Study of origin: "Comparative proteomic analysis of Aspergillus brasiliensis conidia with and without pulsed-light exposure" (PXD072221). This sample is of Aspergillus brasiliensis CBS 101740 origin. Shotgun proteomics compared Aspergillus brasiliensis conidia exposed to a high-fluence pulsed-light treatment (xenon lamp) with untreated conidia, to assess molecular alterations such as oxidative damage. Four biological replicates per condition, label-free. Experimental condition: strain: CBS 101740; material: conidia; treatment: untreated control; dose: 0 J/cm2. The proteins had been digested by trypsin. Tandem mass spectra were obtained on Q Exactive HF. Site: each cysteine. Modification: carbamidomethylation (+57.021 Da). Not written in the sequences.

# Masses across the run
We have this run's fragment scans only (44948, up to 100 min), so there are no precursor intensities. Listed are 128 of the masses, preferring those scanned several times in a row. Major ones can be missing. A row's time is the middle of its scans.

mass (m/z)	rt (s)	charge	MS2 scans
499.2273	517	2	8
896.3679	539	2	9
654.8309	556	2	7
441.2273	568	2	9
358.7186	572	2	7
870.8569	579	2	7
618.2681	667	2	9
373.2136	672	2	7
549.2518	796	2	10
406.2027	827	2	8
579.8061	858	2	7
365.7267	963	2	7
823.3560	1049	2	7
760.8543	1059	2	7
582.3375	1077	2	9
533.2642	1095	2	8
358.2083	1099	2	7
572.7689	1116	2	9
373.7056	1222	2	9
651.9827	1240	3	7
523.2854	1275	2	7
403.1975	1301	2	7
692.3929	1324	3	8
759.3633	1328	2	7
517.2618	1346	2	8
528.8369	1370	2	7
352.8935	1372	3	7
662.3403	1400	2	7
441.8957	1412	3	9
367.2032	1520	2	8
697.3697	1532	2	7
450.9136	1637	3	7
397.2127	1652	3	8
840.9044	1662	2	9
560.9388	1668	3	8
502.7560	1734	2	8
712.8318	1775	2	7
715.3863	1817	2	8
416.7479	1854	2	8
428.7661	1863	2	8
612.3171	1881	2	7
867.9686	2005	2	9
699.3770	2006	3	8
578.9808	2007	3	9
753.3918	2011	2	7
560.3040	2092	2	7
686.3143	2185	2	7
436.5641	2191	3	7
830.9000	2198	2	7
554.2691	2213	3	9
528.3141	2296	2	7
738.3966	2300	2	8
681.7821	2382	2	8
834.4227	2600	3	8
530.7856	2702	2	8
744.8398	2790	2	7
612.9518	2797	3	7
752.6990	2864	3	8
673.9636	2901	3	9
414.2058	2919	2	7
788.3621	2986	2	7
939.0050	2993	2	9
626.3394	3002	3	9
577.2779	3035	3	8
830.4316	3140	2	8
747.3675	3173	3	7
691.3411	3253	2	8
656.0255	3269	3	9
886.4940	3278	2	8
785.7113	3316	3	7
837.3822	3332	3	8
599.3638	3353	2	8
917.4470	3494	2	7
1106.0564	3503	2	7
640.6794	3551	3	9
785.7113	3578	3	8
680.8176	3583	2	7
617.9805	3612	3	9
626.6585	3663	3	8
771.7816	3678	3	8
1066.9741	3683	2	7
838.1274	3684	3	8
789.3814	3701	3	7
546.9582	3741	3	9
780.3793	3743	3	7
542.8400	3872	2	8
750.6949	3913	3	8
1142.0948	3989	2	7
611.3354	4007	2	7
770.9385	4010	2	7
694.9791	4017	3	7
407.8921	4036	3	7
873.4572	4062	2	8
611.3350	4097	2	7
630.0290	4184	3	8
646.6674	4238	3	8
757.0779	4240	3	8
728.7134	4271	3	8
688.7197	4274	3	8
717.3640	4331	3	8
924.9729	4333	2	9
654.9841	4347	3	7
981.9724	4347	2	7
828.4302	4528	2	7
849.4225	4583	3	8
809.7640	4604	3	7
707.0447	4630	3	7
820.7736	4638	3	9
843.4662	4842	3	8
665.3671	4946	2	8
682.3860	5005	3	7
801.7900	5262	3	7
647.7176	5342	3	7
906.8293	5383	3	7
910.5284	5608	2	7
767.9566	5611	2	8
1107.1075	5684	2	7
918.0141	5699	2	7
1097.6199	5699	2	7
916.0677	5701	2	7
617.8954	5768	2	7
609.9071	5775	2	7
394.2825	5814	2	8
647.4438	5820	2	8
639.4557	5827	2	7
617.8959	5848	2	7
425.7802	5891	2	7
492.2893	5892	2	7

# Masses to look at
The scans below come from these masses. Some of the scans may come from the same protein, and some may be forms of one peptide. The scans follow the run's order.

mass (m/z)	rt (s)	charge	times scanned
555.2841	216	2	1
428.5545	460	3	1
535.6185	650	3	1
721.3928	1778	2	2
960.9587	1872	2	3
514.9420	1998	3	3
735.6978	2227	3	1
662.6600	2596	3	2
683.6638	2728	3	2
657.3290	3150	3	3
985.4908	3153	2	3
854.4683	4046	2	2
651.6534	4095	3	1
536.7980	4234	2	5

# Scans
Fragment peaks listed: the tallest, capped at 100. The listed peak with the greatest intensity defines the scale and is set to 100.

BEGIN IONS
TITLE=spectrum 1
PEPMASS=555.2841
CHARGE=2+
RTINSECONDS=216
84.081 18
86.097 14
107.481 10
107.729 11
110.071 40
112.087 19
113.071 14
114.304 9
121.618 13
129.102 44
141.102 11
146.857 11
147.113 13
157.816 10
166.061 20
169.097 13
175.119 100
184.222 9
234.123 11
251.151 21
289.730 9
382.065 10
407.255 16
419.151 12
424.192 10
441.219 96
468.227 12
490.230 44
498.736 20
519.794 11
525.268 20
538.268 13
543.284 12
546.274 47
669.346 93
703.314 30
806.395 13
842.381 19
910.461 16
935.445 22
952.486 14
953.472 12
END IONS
Matched peaks:
175.119,y1+ +R
441.219,y3+ +HE
703.314,y5+ +FD
498.736,y7++ +HR
251.151,b2+ +IH
407.255,b3+ +R
669.346,b5+ +FD
806.395,b6+ +H
935.445,b7+ +E
468.227,b7++
424.192,y3-NH3+
842.381,y6-NH3+
490.230,y7-NH3++
546.274,p-H2O++
86.097,imm L/I
110.071,imm H
112.087,imm R-NH3
Suggested sequence: IHRFDHER (99%)

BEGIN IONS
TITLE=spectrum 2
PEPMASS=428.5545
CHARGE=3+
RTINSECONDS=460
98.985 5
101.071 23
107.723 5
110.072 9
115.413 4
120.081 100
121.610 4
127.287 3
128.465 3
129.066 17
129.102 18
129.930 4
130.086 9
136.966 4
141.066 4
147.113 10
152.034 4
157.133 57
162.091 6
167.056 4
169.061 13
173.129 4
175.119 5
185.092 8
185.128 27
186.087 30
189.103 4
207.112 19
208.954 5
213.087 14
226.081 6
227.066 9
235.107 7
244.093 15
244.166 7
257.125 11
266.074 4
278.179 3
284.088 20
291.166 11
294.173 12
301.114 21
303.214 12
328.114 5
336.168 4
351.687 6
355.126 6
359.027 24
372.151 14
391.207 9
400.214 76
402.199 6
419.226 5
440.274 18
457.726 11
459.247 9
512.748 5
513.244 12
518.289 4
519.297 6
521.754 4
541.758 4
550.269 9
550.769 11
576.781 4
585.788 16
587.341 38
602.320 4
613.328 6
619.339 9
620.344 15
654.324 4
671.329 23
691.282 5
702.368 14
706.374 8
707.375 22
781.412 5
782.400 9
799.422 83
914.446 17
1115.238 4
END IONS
Matched peaks:
147.113,y1+ +K
303.214,y2+ +R
440.274,y3+ +H
587.341,y4+ +F
294.173,y4++
702.368,y5+ +D
351.687,y5++
799.422,y6+ +P
400.214,y6++
914.446,y7+ +D
457.726,y7++
521.754,y8++ +Q
550.269,y9++ +G
585.788,y10++ +A
185.128,b2+ +LA
129.102,y1-H2O+
130.086,y1-NH3+
781.412,y6-H2O+
782.400,y6-NH3+
391.207,y6-H2O++
512.748,y8-H2O++
513.244,y8-NH3++
541.758,y9-NH3++
576.781,y10-H2O++
157.133,a2+
129.066,internal AG
185.092,internal DP-CO
186.087,internal GQ
213.087,internal DP
244.093,internal QD
257.125,internal AGQ
301.114,internal GQD
328.114,internal DPD
372.151,internal AGQD
101.071,imm Q
110.072,imm H
120.081,imm F
550.769,y9++ M+1
Suggested sequence: LAGQDPDFHRK (50%); IAGQDPDFHRK (50%)
Leucine and isoleucine cannot be told apart here.
Looks chimeric with: FSTVQGSK/2 at m/z 427.22, with b2+ 235.107, y3+ 291.166, y4+ 419.226, y5+ 518.289, y6+ 619.339, y7+ 706.374

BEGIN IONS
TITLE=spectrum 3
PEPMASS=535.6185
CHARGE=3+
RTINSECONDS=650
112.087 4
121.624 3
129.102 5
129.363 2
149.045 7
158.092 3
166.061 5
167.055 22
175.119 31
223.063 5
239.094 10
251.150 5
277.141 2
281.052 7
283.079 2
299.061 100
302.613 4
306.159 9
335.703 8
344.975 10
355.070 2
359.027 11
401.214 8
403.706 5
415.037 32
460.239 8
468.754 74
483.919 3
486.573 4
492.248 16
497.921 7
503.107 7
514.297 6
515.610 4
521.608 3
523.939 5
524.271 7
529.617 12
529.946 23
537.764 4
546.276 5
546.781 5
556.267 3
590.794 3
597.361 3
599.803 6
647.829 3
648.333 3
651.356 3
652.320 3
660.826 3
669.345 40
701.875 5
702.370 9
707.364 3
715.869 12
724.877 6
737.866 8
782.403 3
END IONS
Against scan 1, this peptide measures about 495.28 Da heavier. The peaks in common include scan 1's b2+, b5+ and y1+. Shifted by that mass, divided by the ion's charge: scan 1's b7++ to 715.869 (b11++ here).
Matched peaks:
175.119,y1+ +R
401.214,y3+ +PE
514.297,y4+ +I
335.703,y5++ +R
468.754,y7++ +HE
599.803,y9++ +FD
497.921,y11+++ +HR
251.150,b2+ +IH
669.345,b5+ +RFD
403.706,b6++ +H
546.276,b8++ +ER
715.869,b11++ +IPE
158.092,y1-NH3+
460.239,y7-NH3++
590.794,y9-H2O++
737.866,y11-NH3++
652.320,b5-NH3+
537.764,b8-NH3++
707.364,b11-NH3++
529.617,p-H2O+++
529.946,p-NH3+++
112.087,imm R-NH3
546.781,b8++ M+1
Suggested sequence: IHRFDHERIPER (99%)

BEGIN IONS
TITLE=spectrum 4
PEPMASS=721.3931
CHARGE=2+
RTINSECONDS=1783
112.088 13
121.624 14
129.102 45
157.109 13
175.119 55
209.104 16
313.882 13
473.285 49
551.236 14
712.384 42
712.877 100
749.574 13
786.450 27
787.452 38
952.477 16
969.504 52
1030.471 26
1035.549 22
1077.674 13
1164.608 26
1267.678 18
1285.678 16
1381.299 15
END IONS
Matched peaks:
175.119,y1+ +R
473.285,y4+ +QVA
1285.678,y12+
969.504,b9+
1267.678,b12+ +QVA
157.109,y1-H2O+
952.477,b9-NH3+
712.384,p-H2O++
712.877,p-NH3++
112.088,imm R-NH3
Suggested sequence: RTGPSLLEDQVAR (90%)

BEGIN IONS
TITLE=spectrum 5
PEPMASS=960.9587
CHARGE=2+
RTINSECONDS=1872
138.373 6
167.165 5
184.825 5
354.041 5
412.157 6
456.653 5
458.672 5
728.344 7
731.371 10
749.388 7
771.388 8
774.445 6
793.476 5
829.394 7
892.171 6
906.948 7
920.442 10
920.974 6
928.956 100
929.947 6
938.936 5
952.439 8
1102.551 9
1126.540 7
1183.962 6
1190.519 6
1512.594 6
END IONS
Matched peaks:
731.371,y6+
829.394,b7+
1190.519,b10+ +M[Oxidation]VD
1126.540,b10-CH4SO+
928.956,p-CH4SO++
952.439,p-NH3++
Suggested sequence: TVDLERDM[Oxidation]VDVTNNQR (60%); something unlisted (40%)

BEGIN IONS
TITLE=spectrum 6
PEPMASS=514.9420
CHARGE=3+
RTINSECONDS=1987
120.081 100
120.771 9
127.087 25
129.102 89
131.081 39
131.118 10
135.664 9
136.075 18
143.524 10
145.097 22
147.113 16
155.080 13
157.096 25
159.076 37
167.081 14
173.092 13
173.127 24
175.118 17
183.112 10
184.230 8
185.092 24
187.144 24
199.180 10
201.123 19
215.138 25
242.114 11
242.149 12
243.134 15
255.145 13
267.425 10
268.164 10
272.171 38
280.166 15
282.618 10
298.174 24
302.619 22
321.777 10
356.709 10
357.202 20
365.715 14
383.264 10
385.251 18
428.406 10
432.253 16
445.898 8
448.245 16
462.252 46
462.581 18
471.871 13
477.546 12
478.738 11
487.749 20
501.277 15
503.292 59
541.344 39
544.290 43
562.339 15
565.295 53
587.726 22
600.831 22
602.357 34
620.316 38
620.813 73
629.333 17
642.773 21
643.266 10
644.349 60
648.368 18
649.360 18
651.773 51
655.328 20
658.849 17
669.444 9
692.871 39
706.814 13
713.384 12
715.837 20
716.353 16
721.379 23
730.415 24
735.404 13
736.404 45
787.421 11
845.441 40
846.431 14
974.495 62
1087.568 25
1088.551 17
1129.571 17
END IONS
Matched peaks:
147.113,y1+ +K
432.253,y3+ +RE
503.292,y4+ +A
602.357,y5+ +V
730.415,y6+ +Q
365.715,y6++
845.441,y7+ +D
974.495,y8+ +E
487.749,y8++
1087.568,y9+ +L
544.290,y9++
600.831,y10++ +L
644.349,y11++ +S
692.871,y12++ +P
462.252,y12+++
721.379,y13++ +G
159.076,b2+ +TG
129.102,y1-H2O+
713.384,y6-NH3+
356.709,y6-H2O++
357.202,y6-NH3++
478.738,y8-H2O++
131.081,a2+
242.114,internal GPS
280.166,internal PSL-H2O
298.174,internal PSL
655.328,internal PSLLED
Suggested sequence: TGPSLLEDQVAREK (99%)

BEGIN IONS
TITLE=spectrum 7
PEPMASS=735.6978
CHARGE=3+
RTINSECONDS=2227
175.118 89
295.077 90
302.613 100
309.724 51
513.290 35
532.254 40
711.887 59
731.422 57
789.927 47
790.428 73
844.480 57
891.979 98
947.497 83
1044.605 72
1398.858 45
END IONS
Matched peaks:
175.118,y1+ +R
731.422,y6+
844.480,y7+ +I
1044.605,y9+ +SL
711.887,y12++ +NTY
789.927,y14++ +GV
891.979,y16++ +GF
295.077,b2+ +M[Oxidation]M[Oxidation]
947.497,y17-NH3++
790.428,y14++ M+1
Suggested sequence: M[Oxidation]M[Oxidation]QGFGVNTYSLINKEGKR (90%)

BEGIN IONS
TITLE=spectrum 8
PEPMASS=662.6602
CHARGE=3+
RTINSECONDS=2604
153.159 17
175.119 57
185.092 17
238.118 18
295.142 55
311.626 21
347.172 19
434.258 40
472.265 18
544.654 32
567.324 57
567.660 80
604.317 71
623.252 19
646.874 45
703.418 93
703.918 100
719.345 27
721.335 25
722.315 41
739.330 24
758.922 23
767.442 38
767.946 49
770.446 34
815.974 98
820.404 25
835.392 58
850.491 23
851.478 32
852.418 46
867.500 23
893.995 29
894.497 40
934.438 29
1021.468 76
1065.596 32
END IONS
Matched peaks:
175.119,y1+ +R
604.317,y4+ +NW[Oxidation]L
719.345,y5+ +D
820.404,y6+ +T
934.438,y7+ +N
1021.468,y8+ +S
739.330,b7+
852.418,b8+ +L
472.265,y3-H2O+
721.335,b7-H2O+
722.315,b7-NH3+
835.392,b8-NH3+
Suggested sequence: QTTDHGVLISNTDNW[Oxidation]LR (70%); something unlisted (30%)

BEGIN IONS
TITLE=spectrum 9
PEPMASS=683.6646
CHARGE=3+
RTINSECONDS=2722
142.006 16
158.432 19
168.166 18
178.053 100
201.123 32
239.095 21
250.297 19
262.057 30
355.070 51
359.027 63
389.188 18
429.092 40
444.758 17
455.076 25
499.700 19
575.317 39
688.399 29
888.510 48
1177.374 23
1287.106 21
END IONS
Matched peaks:
575.317,y5+
688.399,y6+ +I
888.510,y8+ +SL
444.758,y8++
Suggested sequence: M[Oxidation]M[Oxidation]QGFGVNTYSLINKEGK (60%); something unlisted (40%)

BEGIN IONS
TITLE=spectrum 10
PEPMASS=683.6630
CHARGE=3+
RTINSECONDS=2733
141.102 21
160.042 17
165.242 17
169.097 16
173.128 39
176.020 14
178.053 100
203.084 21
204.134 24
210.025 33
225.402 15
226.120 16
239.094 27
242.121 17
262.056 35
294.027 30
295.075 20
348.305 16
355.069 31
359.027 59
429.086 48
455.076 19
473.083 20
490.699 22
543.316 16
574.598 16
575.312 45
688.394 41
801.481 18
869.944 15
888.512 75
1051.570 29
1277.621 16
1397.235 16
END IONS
Compared with scan 7, the neutral mass is about 156.10 Da lighter. Shared peaks include scan 7's b2+. Shifted by that mass: scan 7's y6+ to 575.312 (y5+ here), y9+ to 888.512 (y8+ here).
Matched peaks:
204.134,y2+ +GK
575.312,y5+ +NKE
688.394,y6+ +I
801.481,y7+ +L
888.512,y8+ +S
1051.570,y9+ +Y
295.075,b2+ +M[Oxidation]M[Oxidation]
Suggested sequence: M[Oxidation]M[Oxidation]QGFGVNTYSLINKEGK (90%)

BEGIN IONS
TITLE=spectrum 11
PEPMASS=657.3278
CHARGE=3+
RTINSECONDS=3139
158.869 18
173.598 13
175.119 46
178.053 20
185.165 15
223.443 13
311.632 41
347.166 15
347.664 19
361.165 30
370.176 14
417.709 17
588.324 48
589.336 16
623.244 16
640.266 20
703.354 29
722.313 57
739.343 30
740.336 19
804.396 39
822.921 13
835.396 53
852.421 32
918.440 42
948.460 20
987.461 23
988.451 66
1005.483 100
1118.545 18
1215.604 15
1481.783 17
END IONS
Matched peaks:
175.119,y1+ +R
588.324,y4+ +NWL
703.354,y5+ +D
804.396,y6+ +T
918.440,y7+ +N
1005.483,y8+ +S
1118.545,y9+ +I
640.266,b6+
739.343,b7+ +V
370.176,b7++
852.421,b8+ +L
987.461,y8-H2O+
988.451,y8-NH3+
623.244,b6-NH3+
311.632,b6-H2O++
722.313,b7-NH3+
361.165,b7-H2O++
835.396,b8-NH3+
417.709,b8-H2O++
948.460,b9-NH3+
740.336,b14-NH3++
Suggested sequence: QTTDHGVLISNTDNWLR (99%)

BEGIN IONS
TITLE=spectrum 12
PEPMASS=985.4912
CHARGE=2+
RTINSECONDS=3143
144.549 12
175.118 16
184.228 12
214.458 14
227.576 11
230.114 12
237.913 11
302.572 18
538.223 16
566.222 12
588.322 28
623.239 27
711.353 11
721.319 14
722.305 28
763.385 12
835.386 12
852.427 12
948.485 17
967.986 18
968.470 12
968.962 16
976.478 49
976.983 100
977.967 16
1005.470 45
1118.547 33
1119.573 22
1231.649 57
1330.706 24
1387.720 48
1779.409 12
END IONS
The same neutral mass as scan 11, at another charge and at about the same time. Shared peaks include that scan's b8+, y1+, y4+, y8+ and y9+.
Matched peaks:
175.118,y1+ +R
588.322,y4+ +NWL
1005.470,y8+
1118.547,y9+ +I
1231.649,y10+ +L
1330.706,y11+ +V
1387.720,y12+ +G
230.114,b2+ +QT
852.427,b8+
566.222,b5-NH3+
623.239,b6-NH3+
721.319,b7-H2O+
722.305,b7-NH3+
835.386,b8-NH3+
948.485,b9-NH3+
976.478,p-H2O++
976.983,p-NH3++
Suggested sequence: QTTDHGVLISNTDNWLR (99%)

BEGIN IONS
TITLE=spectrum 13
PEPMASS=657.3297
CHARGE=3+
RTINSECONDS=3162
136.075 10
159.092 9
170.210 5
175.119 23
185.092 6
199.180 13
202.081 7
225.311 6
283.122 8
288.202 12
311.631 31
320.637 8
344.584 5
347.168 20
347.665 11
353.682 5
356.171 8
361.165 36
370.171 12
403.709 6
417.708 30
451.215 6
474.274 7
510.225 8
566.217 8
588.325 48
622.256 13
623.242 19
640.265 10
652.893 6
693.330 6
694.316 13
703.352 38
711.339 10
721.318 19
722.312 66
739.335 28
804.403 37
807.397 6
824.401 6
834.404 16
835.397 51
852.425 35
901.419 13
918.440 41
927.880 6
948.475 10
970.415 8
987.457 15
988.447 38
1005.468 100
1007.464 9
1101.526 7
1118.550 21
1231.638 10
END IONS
The same neutral mass as scan 12, in a different charge state and at about the same time. Recurring here: that scan's b8+, y1+, y4+, y8+, y9+ and y10+.
Matched peaks:
175.119,y1+ +R
288.202,y2+ +L
474.274,y3+ +W
588.325,y4+ +N
703.352,y5+ +D
804.403,y6+ +T
918.440,y7+ +N
1005.468,y8+ +S
1118.550,y9+ +I
1231.638,y10+ +L
640.265,b6+
320.637,b6++
739.335,b7+ +V
370.171,b7++
852.425,b8+ +L
901.419,y7-NH3+
451.215,y7-NH3++
987.457,y8-H2O+
988.447,y8-NH3+
1101.526,y9-NH3+
566.217,b5-NH3+
283.122,b5-H2O++
622.256,b6-H2O+
623.242,b6-NH3+
311.631,b6-H2O++
721.318,b7-H2O+
722.312,b7-NH3+
361.165,b7-H2O++
834.404,b8-H2O+
835.397,b8-NH3+
417.708,b8-H2O++
948.475,b9-NH3+
711.339,a7+
202.081,internal SN
159.092,imm W
Suggested sequence: QTTDHGVLISNTDNWLR (99%)

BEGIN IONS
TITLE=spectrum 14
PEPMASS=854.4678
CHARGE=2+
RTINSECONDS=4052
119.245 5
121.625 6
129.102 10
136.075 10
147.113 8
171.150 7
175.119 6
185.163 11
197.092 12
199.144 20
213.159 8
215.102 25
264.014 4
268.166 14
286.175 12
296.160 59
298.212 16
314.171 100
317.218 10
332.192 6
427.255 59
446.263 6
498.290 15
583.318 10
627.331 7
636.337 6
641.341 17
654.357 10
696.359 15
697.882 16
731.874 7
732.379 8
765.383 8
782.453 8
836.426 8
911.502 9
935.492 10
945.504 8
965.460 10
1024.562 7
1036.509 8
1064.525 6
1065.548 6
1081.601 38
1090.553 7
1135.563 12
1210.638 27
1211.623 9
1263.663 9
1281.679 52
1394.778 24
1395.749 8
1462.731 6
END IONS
Matched peaks:
147.113,y1+ +K
317.218,y3+ +AV
446.263,y4+ +E
583.318,y5+ +H
654.357,y6+ +A
782.453,y7+ +K
911.502,y8+ +E
1024.562,y9+ +L
1081.601,y10+ +G
1210.638,y11+ +E
1281.679,y12+ +A
641.341,y12++
1394.778,y13+ +I
697.882,y13++
215.102,b2+ +[Acetyl]-AT
314.171,b3+ +V
427.255,b4+ +I
498.290,b5+ +A
627.331,b6+ +E
696.359,b13++
1462.731,b14+ +A
731.874,b14++
129.102,y1-H2O+
636.337,y6-H2O+
1263.663,y12-H2O+
197.092,b2-H2O+
296.160,b3-H2O+
286.175,a3+
185.163,internal VI-CO
213.159,internal VI
732.379,b14++ M+1
Suggested sequence: [Acetyl]-ATVIAEGLEKAHEAVK (99%)

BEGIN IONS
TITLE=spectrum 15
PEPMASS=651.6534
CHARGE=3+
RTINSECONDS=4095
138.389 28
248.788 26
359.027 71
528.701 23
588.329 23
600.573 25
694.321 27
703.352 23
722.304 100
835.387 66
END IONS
Relative to scan 11, the neutral mass is about 17.02 Da lighter. The peaks in common include that scan's y4+ and y5+. Shifted by that mass: scan 11's b7+ to 722.304, b8+ to 835.387.
Matched peaks:
588.329,y4+
703.352,y5+ +D
722.304,b7+
835.387,b8+ +L
Suggested sequence: [Gln->pyro-Glu]-QTTDHGVLISNTDNWLR (90%)

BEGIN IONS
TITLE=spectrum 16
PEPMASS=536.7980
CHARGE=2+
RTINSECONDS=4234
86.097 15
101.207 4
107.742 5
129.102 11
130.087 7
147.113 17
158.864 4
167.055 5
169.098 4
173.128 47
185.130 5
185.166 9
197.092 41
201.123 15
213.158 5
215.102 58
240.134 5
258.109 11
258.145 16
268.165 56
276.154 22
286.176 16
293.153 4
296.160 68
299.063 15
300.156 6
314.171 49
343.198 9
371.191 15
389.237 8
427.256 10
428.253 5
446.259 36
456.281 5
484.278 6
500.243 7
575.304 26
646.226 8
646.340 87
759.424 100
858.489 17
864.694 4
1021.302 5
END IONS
Against scan 14, the neutral mass is about 635.34 Da lighter. The peaks in common include that scan's b2+, b3+, b4+ and y1+. Shifted by that mass: that scan's y8+ to 276.154 (y2+ here), y10+ to 446.259 (y4+ here), y11+ to 575.304 (y5+ here), y12+ to 646.340 (y6+ here), y13+ to 759.424 (y7+ here).
Matched peaks:
147.113,y1+ +K
276.154,y2+ +E
389.237,y3+ +L
446.259,y4+ +G
575.304,y5+ +E
646.340,y6+ +A
759.424,y7+ +I
858.489,y8+ +V
215.102,b2+ +[Acetyl]-AT
314.171,b3+ +V
427.256,b4+ +I
129.102,y1-H2O+
130.087,y1-NH3+
258.145,y2-H2O+
428.253,y4-H2O+
197.092,b2-H2O+
296.160,b3-H2O+
286.176,a3+
173.128,internal TV-CO
185.130,internal IA
185.166,internal VI-CO
201.123,internal TV
213.158,internal VI
258.109,internal AEG
300.156,internal EGL
371.191,internal IAEG
86.097,imm L/I
Suggested sequence: [Acetyl]-ATVIAEGLEK (99%)

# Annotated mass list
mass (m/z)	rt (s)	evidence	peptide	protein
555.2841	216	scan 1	IHRFDHER	Catalase (A0A1L9UD77)
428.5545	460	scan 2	LAGQDPDFHRK (I or L uncertain)	Catalase (A0A1L9UD77)
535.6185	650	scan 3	IHRFDHERIPER	Catalase (A0A1L9UD77)
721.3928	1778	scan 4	RTGPSLLEDQVAR	Catalase (A0A1L9UD77)
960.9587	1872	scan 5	TVDLERDM[Oxidation]VDVTNNQR (uncertain)	Catalase (A0A1L9UD77), if the peptide is right
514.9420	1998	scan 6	TGPSLLEDQVAREK	Catalase (A0A1L9UD77)
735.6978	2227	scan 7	M[Oxidation]M[Oxidation]QGFGVNTYSLINKEGKR	Catalase (A0A1L9UD77)
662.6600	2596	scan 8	QTTDHGVLISNTDNW[Oxidation]LR (uncertain)	Catalase (A0A1L9UD77), if the peptide is right
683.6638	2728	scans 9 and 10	M[Oxidation]M[Oxidation]QGFGVNTYSLINKEGK	Catalase (A0A1L9UD77)
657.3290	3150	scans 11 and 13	QTTDHGVLISNTDNWLR	Catalase (A0A1L9UD77)
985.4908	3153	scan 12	QTTDHGVLISNTDNWLR	Catalase (A0A1L9UD77)
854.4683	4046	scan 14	[Acetyl]-ATVIAEGLEKAHEAVK	Catalase (A0A1L9UD77)
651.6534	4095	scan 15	[Gln->pyro-Glu]-QTTDHGVLISNTDNWLR	Catalase (A0A1L9UD77)
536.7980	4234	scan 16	[Acetyl]-ATVIAEGLEK	Catalase (A0A1L9UD77)

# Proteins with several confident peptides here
- Scans 1, 2, 3, 4, 6, 7, 10, 11, 12, 13, 14, 15 and 16: 10 peptides of Catalase (ASPBRDRAFT_130627, A0A1L9UD77). These scans cover residues 2-17, 42-58, 64-90, 233-251 and 275-285 of its 748 residues. Scans 5, 8 and 9 may belong here too.